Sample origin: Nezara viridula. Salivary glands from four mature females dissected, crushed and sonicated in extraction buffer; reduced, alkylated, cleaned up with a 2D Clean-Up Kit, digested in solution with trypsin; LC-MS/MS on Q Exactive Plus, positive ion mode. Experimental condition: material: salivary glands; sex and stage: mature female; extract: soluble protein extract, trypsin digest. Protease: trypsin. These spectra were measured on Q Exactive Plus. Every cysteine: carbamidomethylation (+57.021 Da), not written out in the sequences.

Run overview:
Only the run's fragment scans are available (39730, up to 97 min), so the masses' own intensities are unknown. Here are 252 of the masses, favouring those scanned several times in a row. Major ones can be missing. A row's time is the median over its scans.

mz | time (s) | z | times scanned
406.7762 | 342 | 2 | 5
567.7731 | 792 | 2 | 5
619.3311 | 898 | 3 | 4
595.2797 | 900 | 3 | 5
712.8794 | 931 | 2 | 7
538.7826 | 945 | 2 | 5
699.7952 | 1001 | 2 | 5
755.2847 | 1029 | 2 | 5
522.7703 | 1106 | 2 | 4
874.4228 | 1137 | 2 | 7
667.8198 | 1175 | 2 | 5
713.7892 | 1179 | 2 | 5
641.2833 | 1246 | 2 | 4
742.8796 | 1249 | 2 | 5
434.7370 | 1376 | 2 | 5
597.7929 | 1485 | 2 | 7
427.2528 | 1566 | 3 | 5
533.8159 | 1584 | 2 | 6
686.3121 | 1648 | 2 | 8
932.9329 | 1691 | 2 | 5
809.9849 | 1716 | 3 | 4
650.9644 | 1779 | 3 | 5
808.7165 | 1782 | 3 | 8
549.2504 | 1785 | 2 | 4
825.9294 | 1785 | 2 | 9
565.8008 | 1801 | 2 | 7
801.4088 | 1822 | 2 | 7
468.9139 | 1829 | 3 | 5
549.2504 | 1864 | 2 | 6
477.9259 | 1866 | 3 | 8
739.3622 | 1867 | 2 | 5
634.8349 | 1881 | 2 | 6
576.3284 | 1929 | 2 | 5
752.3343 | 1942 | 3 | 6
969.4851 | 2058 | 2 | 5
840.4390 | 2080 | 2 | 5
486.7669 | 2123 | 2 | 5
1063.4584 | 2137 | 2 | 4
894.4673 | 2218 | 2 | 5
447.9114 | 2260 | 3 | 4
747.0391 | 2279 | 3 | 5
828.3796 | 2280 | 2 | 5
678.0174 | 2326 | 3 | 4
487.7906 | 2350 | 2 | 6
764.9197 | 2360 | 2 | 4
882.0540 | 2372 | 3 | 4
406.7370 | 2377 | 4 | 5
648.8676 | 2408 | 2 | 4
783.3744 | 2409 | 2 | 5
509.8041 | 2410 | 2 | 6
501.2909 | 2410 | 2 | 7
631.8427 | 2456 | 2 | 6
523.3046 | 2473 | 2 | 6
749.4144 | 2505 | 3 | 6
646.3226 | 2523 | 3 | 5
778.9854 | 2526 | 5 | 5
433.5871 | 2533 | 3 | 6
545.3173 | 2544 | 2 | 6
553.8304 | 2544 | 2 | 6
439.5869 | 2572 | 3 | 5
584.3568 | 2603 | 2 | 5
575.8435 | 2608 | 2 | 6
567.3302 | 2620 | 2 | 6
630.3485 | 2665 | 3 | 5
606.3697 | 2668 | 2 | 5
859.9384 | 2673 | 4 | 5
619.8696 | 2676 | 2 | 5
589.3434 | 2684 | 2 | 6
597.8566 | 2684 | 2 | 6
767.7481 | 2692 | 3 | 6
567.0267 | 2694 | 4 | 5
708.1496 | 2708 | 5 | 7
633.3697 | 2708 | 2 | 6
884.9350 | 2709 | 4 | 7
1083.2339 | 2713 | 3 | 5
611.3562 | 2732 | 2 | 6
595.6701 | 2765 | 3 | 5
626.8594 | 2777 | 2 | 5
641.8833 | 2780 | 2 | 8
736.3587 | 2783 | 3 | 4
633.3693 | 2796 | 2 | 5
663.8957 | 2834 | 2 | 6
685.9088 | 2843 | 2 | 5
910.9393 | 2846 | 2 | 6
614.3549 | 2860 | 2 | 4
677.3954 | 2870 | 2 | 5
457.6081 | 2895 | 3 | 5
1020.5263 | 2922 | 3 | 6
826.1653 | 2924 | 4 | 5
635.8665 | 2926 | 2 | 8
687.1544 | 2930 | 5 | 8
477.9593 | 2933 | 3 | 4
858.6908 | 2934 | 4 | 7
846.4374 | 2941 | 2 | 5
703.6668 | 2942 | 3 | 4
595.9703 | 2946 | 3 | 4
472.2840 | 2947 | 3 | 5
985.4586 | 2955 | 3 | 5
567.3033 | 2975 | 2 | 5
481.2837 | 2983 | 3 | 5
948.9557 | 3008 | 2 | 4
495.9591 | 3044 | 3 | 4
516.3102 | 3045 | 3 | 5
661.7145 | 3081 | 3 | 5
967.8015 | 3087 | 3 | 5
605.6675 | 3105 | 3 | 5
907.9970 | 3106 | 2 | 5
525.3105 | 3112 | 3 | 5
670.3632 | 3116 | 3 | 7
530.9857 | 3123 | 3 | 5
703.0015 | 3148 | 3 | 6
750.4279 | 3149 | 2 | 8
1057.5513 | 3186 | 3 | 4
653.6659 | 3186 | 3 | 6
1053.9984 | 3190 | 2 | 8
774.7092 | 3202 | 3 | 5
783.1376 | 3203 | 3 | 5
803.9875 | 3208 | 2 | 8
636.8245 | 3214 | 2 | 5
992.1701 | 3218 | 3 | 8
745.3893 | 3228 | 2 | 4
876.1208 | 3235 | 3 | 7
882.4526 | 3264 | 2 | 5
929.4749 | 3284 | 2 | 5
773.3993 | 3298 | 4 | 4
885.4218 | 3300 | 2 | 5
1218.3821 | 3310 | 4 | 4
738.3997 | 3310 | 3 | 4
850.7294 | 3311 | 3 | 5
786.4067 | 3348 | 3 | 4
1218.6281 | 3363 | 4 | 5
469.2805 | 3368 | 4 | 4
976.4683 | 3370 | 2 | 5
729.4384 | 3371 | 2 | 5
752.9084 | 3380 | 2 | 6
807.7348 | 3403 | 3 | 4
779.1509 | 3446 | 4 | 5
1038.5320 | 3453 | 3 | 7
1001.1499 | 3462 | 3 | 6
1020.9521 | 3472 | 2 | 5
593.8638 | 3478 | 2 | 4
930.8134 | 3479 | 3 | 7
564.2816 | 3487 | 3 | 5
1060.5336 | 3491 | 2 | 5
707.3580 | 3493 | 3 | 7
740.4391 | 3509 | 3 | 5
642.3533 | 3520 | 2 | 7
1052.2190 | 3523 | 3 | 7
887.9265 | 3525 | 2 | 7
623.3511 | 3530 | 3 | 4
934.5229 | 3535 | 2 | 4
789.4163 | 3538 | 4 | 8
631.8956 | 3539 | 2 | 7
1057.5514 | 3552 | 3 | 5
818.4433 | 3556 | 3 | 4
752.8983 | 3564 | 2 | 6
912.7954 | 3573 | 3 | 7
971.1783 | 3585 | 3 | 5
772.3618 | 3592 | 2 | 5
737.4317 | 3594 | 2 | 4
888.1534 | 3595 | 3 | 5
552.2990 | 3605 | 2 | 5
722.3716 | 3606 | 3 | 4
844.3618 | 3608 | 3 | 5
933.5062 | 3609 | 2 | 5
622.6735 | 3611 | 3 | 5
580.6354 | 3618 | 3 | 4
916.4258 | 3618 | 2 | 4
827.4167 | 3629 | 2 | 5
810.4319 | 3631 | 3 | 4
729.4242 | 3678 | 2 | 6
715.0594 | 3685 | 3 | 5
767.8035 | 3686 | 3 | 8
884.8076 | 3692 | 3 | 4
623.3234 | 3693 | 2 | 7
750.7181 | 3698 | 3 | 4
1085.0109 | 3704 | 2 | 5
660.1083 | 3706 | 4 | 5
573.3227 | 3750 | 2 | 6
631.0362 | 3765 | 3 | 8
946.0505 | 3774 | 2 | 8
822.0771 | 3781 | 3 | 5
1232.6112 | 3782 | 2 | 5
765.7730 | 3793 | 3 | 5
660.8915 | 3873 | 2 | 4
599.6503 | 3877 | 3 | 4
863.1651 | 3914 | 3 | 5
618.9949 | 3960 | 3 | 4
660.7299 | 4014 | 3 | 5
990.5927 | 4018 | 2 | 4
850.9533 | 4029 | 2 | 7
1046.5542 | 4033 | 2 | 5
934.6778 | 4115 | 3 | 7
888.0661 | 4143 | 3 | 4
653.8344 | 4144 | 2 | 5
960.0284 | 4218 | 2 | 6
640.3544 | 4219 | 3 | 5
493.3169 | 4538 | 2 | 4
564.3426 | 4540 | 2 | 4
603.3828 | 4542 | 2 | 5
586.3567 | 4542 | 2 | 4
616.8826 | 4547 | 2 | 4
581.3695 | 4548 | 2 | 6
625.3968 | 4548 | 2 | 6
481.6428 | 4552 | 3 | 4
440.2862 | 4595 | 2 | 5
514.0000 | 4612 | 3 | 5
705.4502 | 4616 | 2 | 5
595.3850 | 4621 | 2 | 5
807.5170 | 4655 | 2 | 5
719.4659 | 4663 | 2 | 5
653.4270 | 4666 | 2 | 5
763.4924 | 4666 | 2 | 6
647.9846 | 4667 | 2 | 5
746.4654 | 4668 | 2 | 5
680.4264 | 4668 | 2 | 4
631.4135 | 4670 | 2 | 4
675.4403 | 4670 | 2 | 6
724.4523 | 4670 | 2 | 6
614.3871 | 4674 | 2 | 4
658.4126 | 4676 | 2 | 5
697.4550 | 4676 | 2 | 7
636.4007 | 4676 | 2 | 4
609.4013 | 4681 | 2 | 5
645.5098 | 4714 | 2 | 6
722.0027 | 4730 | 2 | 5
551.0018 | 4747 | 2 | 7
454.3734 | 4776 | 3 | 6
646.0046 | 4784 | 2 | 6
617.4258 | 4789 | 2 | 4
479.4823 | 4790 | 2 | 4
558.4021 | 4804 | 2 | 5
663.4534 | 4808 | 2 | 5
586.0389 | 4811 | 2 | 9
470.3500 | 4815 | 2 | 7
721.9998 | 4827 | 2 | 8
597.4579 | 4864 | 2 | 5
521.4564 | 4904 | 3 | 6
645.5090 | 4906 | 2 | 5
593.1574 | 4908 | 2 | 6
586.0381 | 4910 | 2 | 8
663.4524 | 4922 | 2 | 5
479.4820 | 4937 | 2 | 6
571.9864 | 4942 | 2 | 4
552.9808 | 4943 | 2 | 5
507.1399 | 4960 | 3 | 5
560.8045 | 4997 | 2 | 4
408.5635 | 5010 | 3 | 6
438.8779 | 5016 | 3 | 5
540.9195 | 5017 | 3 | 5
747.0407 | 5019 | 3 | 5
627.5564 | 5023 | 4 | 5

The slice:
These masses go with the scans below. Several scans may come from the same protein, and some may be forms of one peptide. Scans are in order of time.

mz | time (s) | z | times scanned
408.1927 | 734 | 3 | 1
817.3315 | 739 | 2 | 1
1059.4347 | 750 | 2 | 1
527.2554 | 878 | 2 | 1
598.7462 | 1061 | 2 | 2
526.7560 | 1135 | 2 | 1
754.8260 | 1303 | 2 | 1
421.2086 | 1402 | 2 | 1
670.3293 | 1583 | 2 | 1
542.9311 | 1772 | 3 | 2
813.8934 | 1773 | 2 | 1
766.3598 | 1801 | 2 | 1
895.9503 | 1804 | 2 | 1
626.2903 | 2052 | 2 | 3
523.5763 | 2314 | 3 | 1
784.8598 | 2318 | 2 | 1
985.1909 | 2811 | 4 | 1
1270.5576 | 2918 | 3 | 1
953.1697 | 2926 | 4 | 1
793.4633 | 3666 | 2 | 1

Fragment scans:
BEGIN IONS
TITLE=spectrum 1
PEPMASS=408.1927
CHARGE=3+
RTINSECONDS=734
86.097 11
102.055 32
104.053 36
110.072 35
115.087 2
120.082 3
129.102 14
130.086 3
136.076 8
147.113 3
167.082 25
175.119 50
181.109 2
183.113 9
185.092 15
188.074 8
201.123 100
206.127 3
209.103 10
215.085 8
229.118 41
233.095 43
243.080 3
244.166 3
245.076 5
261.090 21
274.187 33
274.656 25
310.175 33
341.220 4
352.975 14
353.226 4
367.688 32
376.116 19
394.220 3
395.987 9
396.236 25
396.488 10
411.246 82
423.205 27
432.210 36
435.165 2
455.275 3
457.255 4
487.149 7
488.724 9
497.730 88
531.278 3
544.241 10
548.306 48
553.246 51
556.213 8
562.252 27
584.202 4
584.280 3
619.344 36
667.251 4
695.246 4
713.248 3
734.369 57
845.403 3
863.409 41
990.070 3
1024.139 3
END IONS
Interpretation: VEMEDAHHVR - confident, 99%
Ion assignments: {"102.06": "E immonium", "104.05": "M immonium", "110.07": "H immonium", "175.12": "y1", "181.11": "int. AH-CO", "201.12": "a2", "206.13": "y3^2", "209.10": "int. AH", "229.12": "b2", "233.10": "int. EM-CO", "243.08": "int. EM-H2O", "245.08": "int. ED", "261.09": "int. EM", "274.19": "y2", "274.66": "y4^2", "310.18": "y5^2", "367.69": "y6^2", "376.12": "int. MED", "394.22": "y3-NH3", "411.25": "y3", "423.21": "y7-H2O^2", "432.21": "y7^2", "488.72": "y8-H2O^2", "497.73": "y8^2", "531.28": "y4-NH3", "548.31": "y4", "553.25": "y9-H2O^2", "562.25": "y9^2", "619.34": "y5", "734.37": "y6", "845.40": "y7-H2O", "863.41": "y7"}

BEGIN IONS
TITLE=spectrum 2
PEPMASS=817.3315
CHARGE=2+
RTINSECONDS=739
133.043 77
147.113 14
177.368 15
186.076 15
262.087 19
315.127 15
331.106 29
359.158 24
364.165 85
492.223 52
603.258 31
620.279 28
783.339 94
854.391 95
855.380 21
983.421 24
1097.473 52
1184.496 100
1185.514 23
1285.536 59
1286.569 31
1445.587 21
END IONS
Interpretation: STCTSNEAYQQGCK - confident, 99%
Ion assignments: {"133.04": "C(cam) immonium", "147.11": "y1", "262.09": "int. TC", "315.13": "int. NEA", "331.11": "b3-H2O", "364.17": "y3", "492.22": "y4", "603.26": "y5-NH3", "620.28": "y5", "783.34": "y6", "854.39": "y7", "983.42": "y8", "1097.47": "y9", "1184.50": "y10", "1285.54": "y11", "1445.59": "y12"}

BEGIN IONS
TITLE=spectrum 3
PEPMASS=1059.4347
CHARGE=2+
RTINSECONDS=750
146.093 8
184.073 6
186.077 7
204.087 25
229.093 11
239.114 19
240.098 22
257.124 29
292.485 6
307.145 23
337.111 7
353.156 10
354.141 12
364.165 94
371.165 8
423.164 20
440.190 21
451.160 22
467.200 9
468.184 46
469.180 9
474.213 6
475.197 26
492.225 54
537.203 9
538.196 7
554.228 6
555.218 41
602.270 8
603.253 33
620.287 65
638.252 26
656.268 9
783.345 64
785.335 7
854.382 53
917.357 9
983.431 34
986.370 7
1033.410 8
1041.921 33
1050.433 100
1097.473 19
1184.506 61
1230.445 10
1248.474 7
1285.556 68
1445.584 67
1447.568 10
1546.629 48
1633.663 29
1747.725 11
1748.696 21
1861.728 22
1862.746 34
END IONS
Relative to scan 2, this peptide measures about 484.21 Da heavier. Shared peaks include scan 2's y5, y6, y7, y8, y9, y10, y11 and y12.
Interpretation: QQNNSTCTSNEAYQQGCK - confident, 99%
Ion assignments: {"229.09": "int. NN", "239.11": "b2-H2O", "240.10": "b2-NH3", "257.12": "b2", "307.15": "y2", "353.16": "b3-H2O", "354.14": "b3-NH3", "364.17": "y3", "371.17": "b3", "467.20": "b4-H2O", "468.18": "b4-NH3", "474.21": "y4-H2O", "475.20": "y4-NH3", "492.23": "y4", "554.23": "b5-H2O", "555.22": "b5-NH3", "603.25": "y5-NH3", "620.29": "y5", "656.27": "b6-NH3", "783.35": "y6", "854.38": "y7", "917.36": "b8-NH3", "983.43": "y8", "1050.43": "precursor-H2O^2", "1097.47": "y9", "1184.51": "y10", "1285.56": "y11", "1445.58": "y12", "1546.63": "y13", "1633.66": "y14", "1747.73": "y15", "1861.73": "y16", "1862.75": "y16 iso1"}

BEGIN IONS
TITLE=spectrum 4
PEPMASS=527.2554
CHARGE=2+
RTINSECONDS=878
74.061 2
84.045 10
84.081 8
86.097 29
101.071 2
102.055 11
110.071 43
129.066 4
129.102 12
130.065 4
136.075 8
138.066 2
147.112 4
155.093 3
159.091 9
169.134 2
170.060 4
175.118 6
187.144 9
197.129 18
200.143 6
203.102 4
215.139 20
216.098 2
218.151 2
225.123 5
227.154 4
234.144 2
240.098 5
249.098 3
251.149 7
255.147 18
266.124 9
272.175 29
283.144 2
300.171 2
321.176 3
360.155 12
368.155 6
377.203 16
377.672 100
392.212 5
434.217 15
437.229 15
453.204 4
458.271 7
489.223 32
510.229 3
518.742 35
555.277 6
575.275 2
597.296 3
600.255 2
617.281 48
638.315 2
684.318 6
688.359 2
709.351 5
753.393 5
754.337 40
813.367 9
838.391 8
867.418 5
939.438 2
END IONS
Interpretation: WLHQGCPR - confident, 99%
Ion assignments: {"84.05": "Q-NH3 immonium", "86.10": "L/I immonium", "101.07": "Q immonium", "110.07": "H immonium", "159.09": "W immonium", "175.12": "y1", "251.15": "int. LH", "255.15": "y2-NH3", "266.12": "int. HQ", "272.18": "y2", "283.14": "b4^2", "300.17": "b2", "377.67": "y6^2", "434.22": "y7^2", "437.23": "b3", "489.22": "y4", "518.74": "precursor-NH3^2", "600.26": "y5-NH3", "617.28": "y5", "754.34": "y6", "867.42": "y7"}

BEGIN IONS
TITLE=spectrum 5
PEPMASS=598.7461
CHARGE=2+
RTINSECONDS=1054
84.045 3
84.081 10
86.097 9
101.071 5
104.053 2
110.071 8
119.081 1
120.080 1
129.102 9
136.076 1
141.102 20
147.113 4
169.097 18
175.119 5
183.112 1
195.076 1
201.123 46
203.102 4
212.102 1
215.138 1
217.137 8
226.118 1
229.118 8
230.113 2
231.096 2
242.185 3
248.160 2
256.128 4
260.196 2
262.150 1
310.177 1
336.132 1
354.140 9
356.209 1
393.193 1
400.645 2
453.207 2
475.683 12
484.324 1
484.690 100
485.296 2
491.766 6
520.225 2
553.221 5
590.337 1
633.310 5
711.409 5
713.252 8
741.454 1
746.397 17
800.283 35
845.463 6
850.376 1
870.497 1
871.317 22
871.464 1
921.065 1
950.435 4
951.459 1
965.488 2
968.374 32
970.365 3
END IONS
Interpretation: DIPASCCMSR - confident, 99%
Ion assignments: {"86.10": "L/I immonium", "104.05": "M immonium", "141.10": "int. PA-CO", "169.10": "int. PA", "175.12": "y1", "201.12": "a2", "229.12": "b2", "256.13": "int. PAS", "262.15": "y2", "393.19": "y3", "400.65": "y6^2", "475.68": "y8-H2O^2", "484.69": "y8^2", "553.22": "y4", "713.25": "y5", "800.28": "y6", "871.32": "y7", "968.37": "y8"}

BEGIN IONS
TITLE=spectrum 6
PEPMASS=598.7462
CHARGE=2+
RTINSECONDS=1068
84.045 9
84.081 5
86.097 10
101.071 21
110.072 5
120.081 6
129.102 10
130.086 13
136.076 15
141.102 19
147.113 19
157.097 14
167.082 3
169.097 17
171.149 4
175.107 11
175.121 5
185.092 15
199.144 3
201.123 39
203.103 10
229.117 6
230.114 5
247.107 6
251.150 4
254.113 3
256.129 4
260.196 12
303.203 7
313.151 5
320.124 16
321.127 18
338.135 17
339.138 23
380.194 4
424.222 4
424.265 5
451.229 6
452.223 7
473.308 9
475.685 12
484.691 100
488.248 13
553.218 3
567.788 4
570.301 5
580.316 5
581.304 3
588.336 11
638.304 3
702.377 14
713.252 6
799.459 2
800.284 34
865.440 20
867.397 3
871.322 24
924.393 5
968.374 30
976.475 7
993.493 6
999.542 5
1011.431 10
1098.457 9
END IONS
Same precursor as scan 5 and at about the same time. Recurring here: that scan's b2, y1, y4, y5, y6, y7, y8 and y8^2.
Interpretation: DIPASCCMSR - confident, 99%
Ion assignments: {"86.10": "L/I immonium", "175.12": "y1", "201.12": "a2", "229.12": "b2", "256.13": "int. PAS", "475.69": "y8-H2O^2", "484.69": "y8^2", "553.22": "y4", "713.25": "y5", "800.28": "y6", "871.32": "y7", "968.37": "y8"}

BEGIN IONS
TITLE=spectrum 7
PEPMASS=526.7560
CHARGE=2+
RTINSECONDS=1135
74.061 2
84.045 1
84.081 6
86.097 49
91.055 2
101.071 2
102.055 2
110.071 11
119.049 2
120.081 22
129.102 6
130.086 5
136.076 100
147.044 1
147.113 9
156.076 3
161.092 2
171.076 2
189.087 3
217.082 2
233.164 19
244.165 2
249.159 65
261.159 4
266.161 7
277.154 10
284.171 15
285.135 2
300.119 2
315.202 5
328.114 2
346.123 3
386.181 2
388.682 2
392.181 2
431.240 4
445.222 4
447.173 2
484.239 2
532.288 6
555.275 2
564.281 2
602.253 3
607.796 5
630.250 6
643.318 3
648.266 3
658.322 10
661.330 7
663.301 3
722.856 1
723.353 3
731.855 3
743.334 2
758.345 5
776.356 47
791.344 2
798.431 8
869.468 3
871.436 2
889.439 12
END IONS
Interpretation: YLDETFHK - confident, 99%
Ion assignments: {"74.06": "T immonium", "84.05": "E-H2O immonium", "84.08": "K-NH3 immonium", "86.10": "L/I immonium", "102.06": "E immonium", "110.07": "H immonium", "120.08": "F immonium", "129.10": "y1-H2O", "130.09": "y1-NH3", "136.08": "Y immonium", "147.11": "y1", "249.16": "a2", "266.16": "y2-H2O", "277.15": "b2", "284.17": "y2", "285.14": "int. FH", "328.11": "int. DET-H2O", "346.12": "int. DET", "386.18": "int. TFH", "388.68": "y6^2", "392.18": "b3", "431.24": "y3", "445.22": "y7^2", "532.29": "y4", "643.32": "y5-H2O", "661.33": "y5", "758.35": "y6-H2O", "776.36": "y6", "871.44": "y7-H2O", "889.44": "y7"}

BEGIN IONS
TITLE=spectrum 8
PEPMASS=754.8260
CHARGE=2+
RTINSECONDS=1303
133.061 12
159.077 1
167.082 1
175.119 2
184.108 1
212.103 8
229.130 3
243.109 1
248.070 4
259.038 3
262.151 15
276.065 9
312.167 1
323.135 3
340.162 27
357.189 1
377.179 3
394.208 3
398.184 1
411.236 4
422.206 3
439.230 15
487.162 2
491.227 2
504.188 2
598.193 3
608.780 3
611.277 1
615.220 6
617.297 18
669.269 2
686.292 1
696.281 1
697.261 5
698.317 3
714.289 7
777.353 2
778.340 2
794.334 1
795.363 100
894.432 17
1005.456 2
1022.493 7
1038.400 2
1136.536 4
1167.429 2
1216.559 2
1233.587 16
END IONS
Interpretation: DCPNQVPSSFDSR - confident, 99%
Ion assignments: {"175.12": "y1", "184.11": "int. PN-CO", "212.10": "int. PN", "243.11": "int. NQ", "248.07": "a2", "262.15": "y2", "276.07": "b2", "340.16": "int. PNQ", "377.18": "y3", "398.18": "y7^2", "439.23": "int. PNQV", "487.16": "b4", "598.19": "b5-NH3", "608.78": "y11-NH3^2", "611.28": "y5", "615.22": "b5", "617.30": "y11^2", "686.29": "a6", "696.28": "b6-H2O", "697.26": "b6-NH3", "698.32": "y6", "714.29": "b6", "777.35": "y7-H2O", "778.34": "y7-NH3", "795.36": "y7", "894.43": "y8", "1005.46": "y9-NH3", "1022.49": "y9", "1136.54": "y10", "1216.56": "y11-NH3", "1233.59": "y11"}

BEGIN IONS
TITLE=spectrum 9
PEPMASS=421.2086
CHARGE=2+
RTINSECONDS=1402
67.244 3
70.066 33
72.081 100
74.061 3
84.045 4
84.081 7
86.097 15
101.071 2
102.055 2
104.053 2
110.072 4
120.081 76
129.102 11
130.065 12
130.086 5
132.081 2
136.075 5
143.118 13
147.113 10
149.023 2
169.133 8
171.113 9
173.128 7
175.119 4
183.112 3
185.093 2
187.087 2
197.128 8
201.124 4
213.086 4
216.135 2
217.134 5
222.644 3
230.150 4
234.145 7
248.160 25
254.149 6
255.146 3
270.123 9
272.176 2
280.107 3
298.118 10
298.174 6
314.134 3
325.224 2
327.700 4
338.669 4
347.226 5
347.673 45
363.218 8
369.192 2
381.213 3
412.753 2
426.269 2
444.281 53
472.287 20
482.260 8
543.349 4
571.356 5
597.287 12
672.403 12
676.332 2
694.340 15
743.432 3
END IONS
Interpretation: FPDTFSK - confident, 99%
Ion assignments: {"70.07": "P immonium", "74.06": "T immonium", "84.08": "K-NH3 immonium", "120.08": "F immonium", "129.10": "y1-H2O", "130.09": "y1-NH3", "147.11": "y1", "216.14": "y2-H2O", "217.13": "a2", "234.15": "y2", "314.13": "int. PDT", "338.67": "y6-H2O^2", "347.67": "y6^2", "381.21": "y3", "482.26": "y4", "597.29": "y5", "676.33": "y6-H2O", "694.34": "y6"}

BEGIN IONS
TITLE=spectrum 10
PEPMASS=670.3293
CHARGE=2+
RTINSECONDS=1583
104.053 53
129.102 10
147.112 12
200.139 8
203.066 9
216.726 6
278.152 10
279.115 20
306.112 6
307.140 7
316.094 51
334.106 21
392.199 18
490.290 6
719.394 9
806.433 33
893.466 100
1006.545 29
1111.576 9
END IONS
Interpretation: DSMLSSTQLTTR - confident, 99%
Ion assignments: {"104.05": "M immonium", "203.07": "b2", "306.11": "a3", "316.09": "b3-H2O", "334.11": "b3", "490.29": "y4", "719.39": "y6", "806.43": "y7", "893.47": "y8", "1006.55": "y9"}

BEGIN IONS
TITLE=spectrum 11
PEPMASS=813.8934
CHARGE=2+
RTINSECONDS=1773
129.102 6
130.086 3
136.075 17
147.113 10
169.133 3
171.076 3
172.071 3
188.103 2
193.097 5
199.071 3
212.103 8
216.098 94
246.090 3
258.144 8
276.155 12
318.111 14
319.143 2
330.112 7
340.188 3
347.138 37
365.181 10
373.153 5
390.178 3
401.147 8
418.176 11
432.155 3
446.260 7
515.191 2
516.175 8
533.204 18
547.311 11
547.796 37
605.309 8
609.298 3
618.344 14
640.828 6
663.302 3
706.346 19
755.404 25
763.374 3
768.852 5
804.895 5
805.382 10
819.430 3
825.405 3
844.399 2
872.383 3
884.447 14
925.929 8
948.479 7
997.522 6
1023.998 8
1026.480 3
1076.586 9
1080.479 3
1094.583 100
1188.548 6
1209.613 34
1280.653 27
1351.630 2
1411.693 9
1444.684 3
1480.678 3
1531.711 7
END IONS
Interpretation: TNMADPLEHATGLEK - confident, 99%
Ion assignments: {"129.10": "y1-H2O", "130.09": "y1-NH3", "147.11": "y1", "188.10": "a2", "199.07": "b2-NH3", "216.10": "b2", "246.09": "int. NM", "258.14": "y2-H2O", "276.16": "y2", "318.11": "int. MAD", "319.14": "a3", "330.11": "b3-NH3", "340.19": "int. PLE", "347.14": "b3", "390.18": "a4", "401.15": "b4-NH3", "418.18": "b4", "432.16": "int. NMAD", "446.26": "y4", "515.19": "b5-H2O", "516.18": "b5-NH3", "533.20": "b5", "547.31": "y5", "547.80": "y10^2", "605.31": "y11^2", "618.34": "y6", "640.83": "y12^2", "706.35": "y13^2", "755.40": "y7", "763.37": "y14^2", "804.90": "precursor-H2O^2", "805.38": "precursor-NH3^2", "872.38": "b8", "884.45": "y8", "997.52": "y9", "1080.48": "b10", "1094.58": "y10", "1209.61": "y11", "1280.65": "y12", "1351.63": "b13", "1411.69": "y13", "1480.68": "b14"}

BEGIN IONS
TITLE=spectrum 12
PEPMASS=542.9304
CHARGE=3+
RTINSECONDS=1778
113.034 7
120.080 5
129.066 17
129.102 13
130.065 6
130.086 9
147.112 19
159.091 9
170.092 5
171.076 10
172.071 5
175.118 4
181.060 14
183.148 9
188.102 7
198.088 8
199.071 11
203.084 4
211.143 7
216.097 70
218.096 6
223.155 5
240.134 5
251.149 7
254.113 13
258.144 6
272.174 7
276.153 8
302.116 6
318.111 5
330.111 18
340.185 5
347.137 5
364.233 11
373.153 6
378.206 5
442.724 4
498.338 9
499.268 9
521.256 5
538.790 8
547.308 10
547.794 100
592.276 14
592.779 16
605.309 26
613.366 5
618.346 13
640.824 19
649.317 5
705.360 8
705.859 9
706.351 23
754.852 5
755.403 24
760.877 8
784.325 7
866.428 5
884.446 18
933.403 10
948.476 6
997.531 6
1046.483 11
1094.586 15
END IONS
The same neutral mass as scan 11, at another charge and at about the same time. Shared peaks include that scan's y7, y8, y9, y10, y10^2, y11^2, y12^2 and y13^2.
Interpretation: TNMADPLEHATGLEK - confident, 99%
Ion assignments: {"129.10": "y1-H2O", "130.09": "y1-NH3", "147.11": "y1", "183.15": "int. PL-CO", "188.10": "a2", "198.09": "b2-H2O", "199.07": "b2-NH3", "203.08": "int. MA", "211.14": "int. PL", "216.10": "b2", "258.14": "y2-H2O", "276.15": "y2", "318.11": "int. MAD", "330.11": "b3-NH3", "340.19": "int. PLE", "347.14": "b3", "378.21": "y7^2", "442.72": "y8^2", "499.27": "y9^2", "538.79": "y10-H2O^2", "547.31": "y5", "547.79": "y10^2", "605.31": "y11^2", "618.35": "y6", "640.82": "y12^2", "706.35": "y13^2", "754.85": "y14-NH3^2", "755.40": "y7", "866.43": "y8-H2O", "884.45": "y8", "997.53": "y9", "1094.59": "y10"}

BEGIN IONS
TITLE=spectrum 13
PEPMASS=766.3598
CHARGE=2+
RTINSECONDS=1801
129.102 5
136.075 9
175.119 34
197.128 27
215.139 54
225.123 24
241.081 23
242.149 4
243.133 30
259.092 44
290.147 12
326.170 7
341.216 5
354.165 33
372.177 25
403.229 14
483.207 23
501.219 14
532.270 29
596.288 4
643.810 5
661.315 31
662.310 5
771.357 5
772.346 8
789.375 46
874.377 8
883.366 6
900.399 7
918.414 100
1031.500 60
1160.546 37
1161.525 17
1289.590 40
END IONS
Interpretation: ELEELEQEELDR - confident, 99%
Ion assignments: {"175.12": "y1", "215.14": "a2", "225.12": "b2-H2O", "241.08": "int. EE-H2O", "243.13": "b2", "259.09": "int. EE", "290.15": "y2", "354.17": "b3-H2O", "372.18": "b3", "403.23": "y3", "483.21": "b4-H2O", "501.22": "b4", "532.27": "y4", "596.29": "b5-H2O", "661.32": "y5", "771.36": "y6-H2O", "772.35": "y6-NH3", "789.38": "y6", "900.40": "y7-H2O", "918.41": "y7", "1031.50": "y8", "1160.55": "y9", "1289.59": "y10"}

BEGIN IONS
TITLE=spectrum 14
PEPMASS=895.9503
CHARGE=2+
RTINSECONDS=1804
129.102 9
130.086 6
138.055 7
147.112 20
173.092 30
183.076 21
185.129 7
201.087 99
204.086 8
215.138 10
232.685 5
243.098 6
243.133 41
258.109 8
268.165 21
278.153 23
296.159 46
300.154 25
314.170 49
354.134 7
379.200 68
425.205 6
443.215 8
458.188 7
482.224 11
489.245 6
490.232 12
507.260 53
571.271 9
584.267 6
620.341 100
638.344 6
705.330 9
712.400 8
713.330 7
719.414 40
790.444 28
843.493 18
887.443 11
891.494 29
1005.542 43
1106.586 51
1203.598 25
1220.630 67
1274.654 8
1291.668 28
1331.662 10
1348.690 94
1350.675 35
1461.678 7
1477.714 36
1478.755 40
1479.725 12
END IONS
Interpretation: EALEGANTNTAVLQTMK - confident, 99%
Ion assignments: {"129.10": "y1-H2O", "130.09": "y1-NH3", "147.11": "y1", "173.09": "a2", "183.08": "b2-H2O", "185.13": "int. AL", "201.09": "b2", "215.14": "int. LE-CO", "243.13": "int. LE", "258.11": "int. EGA", "278.15": "y2", "296.16": "b3-H2O", "300.15": "int. LEG", "314.17": "b3", "379.20": "y3", "425.21": "b4-H2O", "443.22": "b4", "482.22": "b5-H2O", "489.25": "y4-H2O", "490.23": "y4-NH3", "507.26": "y4", "571.27": "b6", "620.34": "y5", "719.41": "y6", "790.44": "y7", "887.44": "precursor-NH3^2", "891.49": "y8", "1005.54": "y9", "1106.59": "y10", "1203.60": "y11-NH3", "1220.63": "y11", "1274.65": "y12-NH3", "1291.67": "y12", "1331.66": "y13-NH3", "1348.69": "y13", "1477.71": "y14"}

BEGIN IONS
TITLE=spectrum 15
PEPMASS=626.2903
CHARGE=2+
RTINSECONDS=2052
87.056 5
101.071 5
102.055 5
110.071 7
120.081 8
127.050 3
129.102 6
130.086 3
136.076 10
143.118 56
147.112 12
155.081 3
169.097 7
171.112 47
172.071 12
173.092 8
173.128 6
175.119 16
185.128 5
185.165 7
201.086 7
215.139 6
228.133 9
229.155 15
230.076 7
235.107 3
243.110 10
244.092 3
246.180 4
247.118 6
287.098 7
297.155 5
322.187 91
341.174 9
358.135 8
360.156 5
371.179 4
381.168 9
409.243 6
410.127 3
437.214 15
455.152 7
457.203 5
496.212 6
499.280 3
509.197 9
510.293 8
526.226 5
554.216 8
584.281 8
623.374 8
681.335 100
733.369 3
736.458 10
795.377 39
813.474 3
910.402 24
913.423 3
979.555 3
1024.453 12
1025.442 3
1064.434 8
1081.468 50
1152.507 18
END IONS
Interpretation: VAGNDNPFDFR - confident, 99%
Ion assignments: {"87.06": "N immonium", "120.08": "F immonium", "143.12": "a2", "171.11": "b2", "172.07": "int. GN", "175.12": "y1", "228.13": "b3", "230.08": "int. ND", "243.11": "int. AGN", "287.10": "int. GND", "322.19": "y2", "341.17": "y5^2", "358.14": "int. AGND", "360.16": "int. PFD", "437.21": "y3", "457.20": "b5", "554.22": "b6-NH3", "584.28": "y4", "681.34": "y5", "795.38": "y6", "910.40": "y7", "1024.45": "y8", "1064.43": "y9-NH3", "1081.47": "y9", "1152.51": "y10"}

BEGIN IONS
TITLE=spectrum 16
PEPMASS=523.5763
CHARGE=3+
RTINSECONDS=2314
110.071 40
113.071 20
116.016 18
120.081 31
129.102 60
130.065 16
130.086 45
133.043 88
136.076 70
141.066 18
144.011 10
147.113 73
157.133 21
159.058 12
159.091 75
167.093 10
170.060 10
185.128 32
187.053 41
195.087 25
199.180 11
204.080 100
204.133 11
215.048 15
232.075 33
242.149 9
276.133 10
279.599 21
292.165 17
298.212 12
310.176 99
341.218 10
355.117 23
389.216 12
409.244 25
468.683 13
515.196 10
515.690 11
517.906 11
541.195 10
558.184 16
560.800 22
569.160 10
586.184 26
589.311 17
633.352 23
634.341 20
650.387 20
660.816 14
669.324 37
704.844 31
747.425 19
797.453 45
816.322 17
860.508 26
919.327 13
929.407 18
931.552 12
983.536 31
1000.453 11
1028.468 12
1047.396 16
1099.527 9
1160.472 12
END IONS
Interpretation: CACGHWFQLVYK - confident, 99%
Ion assignments: {"110.07": "H immonium", "120.08": "F immonium", "129.10": "y1-H2O", "130.09": "y1-NH3", "133.04": "a1", "136.08": "Y immonium", "147.11": "y1", "159.09": "W immonium", "167.09": "int. GH-CO", "195.09": "int. GH", "204.08": "a2", "232.08": "b2", "242.15": "int. QL", "276.13": "int. FQ", "292.17": "y2-H2O", "310.18": "y2", "341.22": "int. QLV", "355.12": "int. CGH", "389.22": "int. FQL", "409.24": "y3", "515.20": "b8-H2O^2", "515.69": "b8-NH3^2", "541.20": "int. CGHW", "560.80": "y8^2", "586.18": "b5", "589.31": "y9^2", "650.39": "y5", "660.82": "y10-NH3^2", "669.32": "y10^2", "704.84": "y11^2", "797.45": "y6", "919.33": "b7", "983.54": "y7", "1047.40": "b8", "1160.47": "b9"}

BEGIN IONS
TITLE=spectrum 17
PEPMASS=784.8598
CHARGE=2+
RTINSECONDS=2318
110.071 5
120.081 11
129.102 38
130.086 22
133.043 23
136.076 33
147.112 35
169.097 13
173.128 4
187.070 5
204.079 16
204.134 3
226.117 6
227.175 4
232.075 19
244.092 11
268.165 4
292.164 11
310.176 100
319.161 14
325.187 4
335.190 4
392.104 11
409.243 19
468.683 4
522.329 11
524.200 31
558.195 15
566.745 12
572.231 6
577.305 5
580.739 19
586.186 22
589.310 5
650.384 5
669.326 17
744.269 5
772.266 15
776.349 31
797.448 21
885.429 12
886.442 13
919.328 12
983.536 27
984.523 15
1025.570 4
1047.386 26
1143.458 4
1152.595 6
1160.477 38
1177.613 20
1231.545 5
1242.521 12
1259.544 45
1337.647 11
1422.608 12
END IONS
The same neutral mass as scan 16, in a different charge state and at about the same time. The peaks in common include that scan's y1, y2, y3, y5, y6, y7, y9^2 and y10^2.
Interpretation: CACGHWFQLVYK - confident, 99%
Ion assignments: {"110.07": "H immonium", "120.08": "F immonium", "129.10": "y1-H2O", "130.09": "y1-NH3", "133.04": "a1", "136.08": "Y immonium", "147.11": "y1", "204.08": "a2", "232.08": "b2", "292.16": "y2-H2O", "310.18": "y2", "392.10": "b3", "409.24": "y3", "522.33": "y4", "524.20": "b8^2", "572.23": "b9-NH3^2", "580.74": "b9^2", "586.19": "b5", "589.31": "y9^2", "650.38": "y5", "669.33": "y10^2", "744.27": "a6", "772.27": "b6", "776.35": "precursor-NH3^2", "797.45": "y6", "919.33": "b7", "983.54": "y7", "1047.39": "b8", "1143.46": "b9-NH3", "1160.48": "b9", "1177.61": "y9", "1231.55": "a10", "1242.52": "b10-NH3", "1259.54": "b10", "1337.65": "y10", "1422.61": "b11"}

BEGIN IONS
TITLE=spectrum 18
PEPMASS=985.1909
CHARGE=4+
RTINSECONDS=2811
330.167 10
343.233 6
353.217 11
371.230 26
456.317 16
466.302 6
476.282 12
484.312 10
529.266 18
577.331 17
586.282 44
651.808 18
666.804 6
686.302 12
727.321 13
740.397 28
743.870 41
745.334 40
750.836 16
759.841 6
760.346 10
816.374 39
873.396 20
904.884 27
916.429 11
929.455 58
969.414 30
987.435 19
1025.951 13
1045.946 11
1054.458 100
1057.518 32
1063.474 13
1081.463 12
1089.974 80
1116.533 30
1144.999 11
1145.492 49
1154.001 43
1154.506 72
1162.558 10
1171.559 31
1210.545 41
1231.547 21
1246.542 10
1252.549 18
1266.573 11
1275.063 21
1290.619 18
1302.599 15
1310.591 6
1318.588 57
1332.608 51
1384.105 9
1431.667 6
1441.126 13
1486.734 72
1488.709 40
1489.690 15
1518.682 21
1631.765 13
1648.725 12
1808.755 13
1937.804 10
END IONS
Interpretation: AISDDKDAIQNMSEIQAGLECCGVTDFNDYTSNKK - confident, 99%
Ion assignments: {"330.17": "int. SEI", "476.28": "y4", "529.27": "b10^2", "577.33": "y5", "586.28": "b11^2", "651.81": "b12^2", "666.80": "y11^2", "727.32": "b7-H2O", "740.40": "y6", "745.33": "b7", "750.84": "b14-H2O^2", "759.84": "b14^2", "760.35": "b14^2 iso1", "816.37": "b8", "904.88": "y15^2", "929.46": "b9", "969.41": "y16^2", "1025.95": "y17^2", "1045.95": "y18-NH3^2", "1054.46": "y18^2", "1057.52": "b10", "1081.46": "y19-NH3^2", "1089.97": "y19^2", "1116.53": "y9", "1145.00": "y20-H2O^2", "1145.49": "y20-NH3^2", "1154.00": "y20^2", "1154.51": "y20^2 iso1", "1171.56": "b11", "1210.55": "y21^2", "1231.55": "y10", "1275.06": "y22^2", "1302.60": "b12", "1318.59": "y23^2", "1332.61": "y11", "1384.11": "y24^2", "1431.67": "y12", "1441.13": "y25^2", "1488.71": "y13", "1518.68": "b14", "1631.77": "b15", "1648.73": "y14", "1808.76": "y15", "1937.80": "y16"}
Probable second peptide in the scan: ISLGLPVGAVINCADNTGAK, 2+, precursor 985.52. Ions: b4 371.23, b5 484.31, y11 1162.56, y13 1290.62, y15 1486.73

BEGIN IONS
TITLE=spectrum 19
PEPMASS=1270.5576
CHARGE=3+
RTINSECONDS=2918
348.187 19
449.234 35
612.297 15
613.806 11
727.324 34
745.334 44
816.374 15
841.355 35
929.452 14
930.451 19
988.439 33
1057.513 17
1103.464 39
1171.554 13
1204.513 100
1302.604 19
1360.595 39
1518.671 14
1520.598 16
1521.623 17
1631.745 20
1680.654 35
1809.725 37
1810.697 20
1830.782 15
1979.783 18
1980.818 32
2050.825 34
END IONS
Against scan 18, the neutral mass is about 128.08 Da lighter. The peaks in common include that scan's b7, b8, b9, b10, b11, b12, b14 and b15. Moved by the same mass: scan 18's y9 to 988.44 (y8 here), y10 to 1103.46 (y9 here), y11 to 1204.51 (y10 here), y13 to 1360.60 (y12 here), y15 to 1680.65 (y14 here).
Interpretation: AISDDKDAIQNMSEIQAGLECCGVTDFNDYTSNK - confident, 99%
Ion assignments: {"348.19": "y3", "449.23": "y4", "612.30": "y5", "727.32": "y6", "745.33": "b7", "816.37": "b8", "841.36": "y7", "929.45": "b9", "988.44": "y8", "1057.51": "b10", "1103.46": "y9", "1171.55": "b11", "1204.51": "y10", "1302.60": "b12", "1360.60": "y12", "1518.67": "b14", "1631.75": "b15", "1680.65": "y14", "1809.73": "y15", "1979.78": "y17", "2050.83": "y18"}

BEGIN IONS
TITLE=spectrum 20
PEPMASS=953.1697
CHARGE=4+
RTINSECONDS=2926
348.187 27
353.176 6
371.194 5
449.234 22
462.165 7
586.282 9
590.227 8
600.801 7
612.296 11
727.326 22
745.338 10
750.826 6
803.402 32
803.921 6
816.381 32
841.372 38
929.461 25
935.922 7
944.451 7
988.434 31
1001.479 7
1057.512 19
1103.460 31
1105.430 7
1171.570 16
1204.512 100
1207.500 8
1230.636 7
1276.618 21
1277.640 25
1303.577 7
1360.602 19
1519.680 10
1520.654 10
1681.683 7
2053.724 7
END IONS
Same neutral mass as scan 19, in a different charge state and at about the same time. Shared peaks include that scan's y4, y5, y6, y7, y8, y9, y10 and y12.
Interpretation: AISDDKDAIQNMSEIQAGLECCGVTDFNDYTSNK - confident, 99%
Ion assignments: {"348.19": "y3", "371.19": "int. EIQ", "449.23": "y4", "462.17": "int. NMSE", "586.28": "b11^2", "612.30": "y5", "727.33": "y6", "745.34": "b7", "750.83": "b14-H2O^2", "816.38": "b8", "841.37": "y7", "929.46": "b9", "935.92": "b18-NH3^2", "944.45": "b18^2", "988.43": "y8", "1057.51": "b10", "1103.46": "y9", "1171.57": "b11", "1204.51": "y10", "1303.58": "y11", "1360.60": "y12", "1520.65": "y13"}

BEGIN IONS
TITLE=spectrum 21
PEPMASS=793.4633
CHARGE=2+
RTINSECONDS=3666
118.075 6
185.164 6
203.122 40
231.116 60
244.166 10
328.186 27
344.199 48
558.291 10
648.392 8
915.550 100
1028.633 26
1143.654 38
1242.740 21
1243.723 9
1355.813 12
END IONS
Interpretation: MVLVDLPGIISTVTK - fairly confident, 90%
Ion assignments: {"203.12": "a2", "231.12": "b2", "328.19": "int. LVD", "344.20": "b3", "558.29": "b5", "648.39": "y6", "915.55": "y9", "1028.63": "y10", "1143.65": "y11", "1355.81": "y13"}

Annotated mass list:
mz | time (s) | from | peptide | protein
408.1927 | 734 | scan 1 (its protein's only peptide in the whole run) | VEMEDAHHVR | PPM-type phosphatase domain-containing protein (A0A9P0E340) (rests on one peptide)
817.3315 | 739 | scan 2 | STCTSNEAYQQGCK | Tetraspanin (A0A9P0HQ19)
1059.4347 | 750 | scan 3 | QQNNSTCTSNEAYQQGCK | Tetraspanin (A0A9P0HQ19)
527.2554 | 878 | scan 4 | WLHQGCPR | Uncharacterized protein (A0A9P0EAY0)
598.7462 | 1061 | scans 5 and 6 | DIPASCCMSR | Tetraspanin (A0A9P0HQ19)
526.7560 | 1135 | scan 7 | YLDETFHK | Tetraspanin (A0A9P0HQ19)
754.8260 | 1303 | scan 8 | DCPNQVPSSFDSR | Uncharacterized protein (A0A9P0EAY0)
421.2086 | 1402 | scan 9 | FPDTFSK | Tetraspanin (A0A9P0HQ19)
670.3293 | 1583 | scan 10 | DSMLSSTQLTTR | Dynamin-like GTPase OPA1, mitochondrial (A0A9P0E7G8)
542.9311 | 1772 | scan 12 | TNMADPLEHATGLEK | Uncharacterized protein (A0A9P0EAY0)
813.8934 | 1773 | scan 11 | TNMADPLEHATGLEK | Uncharacterized protein (A0A9P0EAY0)
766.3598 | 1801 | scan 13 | ELEELEQEELDR | Charged multivesicular body protein 4b (A0A9P0H4B1)
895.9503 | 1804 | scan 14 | EALEGANTNTAVLQTMK | Charged multivesicular body protein 4b (A0A9P0H4B1)
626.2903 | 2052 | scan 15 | VAGNDNPFDFR | Uncharacterized protein (A0A9P0EAY0)
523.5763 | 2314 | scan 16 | CACGHWFQLVYK | Uncharacterized protein (A0A9P0EAY0)
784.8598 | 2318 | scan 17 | CACGHWFQLVYK | Uncharacterized protein (A0A9P0EAY0)
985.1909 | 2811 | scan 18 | AISDDKDAIQNMSEIQAGLECCGVTDFNDYTSNKK | Tetraspanin (A0A9P0HQ19)
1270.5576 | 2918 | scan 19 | AISDDKDAIQNMSEIQAGLECCGVTDFNDYTSNK | Tetraspanin (A0A9P0HQ19)
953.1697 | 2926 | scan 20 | AISDDKDAIQNMSEIQAGLECCGVTDFNDYTSNK | Tetraspanin (A0A9P0HQ19)
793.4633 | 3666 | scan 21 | MVLVDLPGIISTVTK | Dynamin-like GTPase OPA1, mitochondrial (A0A9P0E7G8)

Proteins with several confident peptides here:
- Scans 2, 3, 5, 6, 7, 9, 18, 19 and 20: 7 peptides of Tetraspanin (NEZAVI_LOCUS13858, A0A9P0HQ19). These scans cover residues 109-186 of its 234 residues.
- Scans 4, 8, 11, 12, 15, 16 and 17: 5 peptides of Uncharacterized protein (NEZAVI_LOCUS4012, A0A9P0EAY0). These scans cover residues 23-37, 44-54, 64-76, 93-100 and 102-113 of its 116 residues.
- Scans 10 and 21: 2 peptides of Dynamin-like GTPase OPA1, mitochondrial (NEZAVI_LOCUS5698, A0A9P0E7G8). These scans cover residues 399-413 and 536-547 of its 965 residues.
- Scans 13 and 14: 2 peptides of Charged multivesicular body protein 4b (NEZAVI_LOCUS3930, A0A9P0H4B1). These scans cover residues 91-107 and 164-175 of its 218 residues.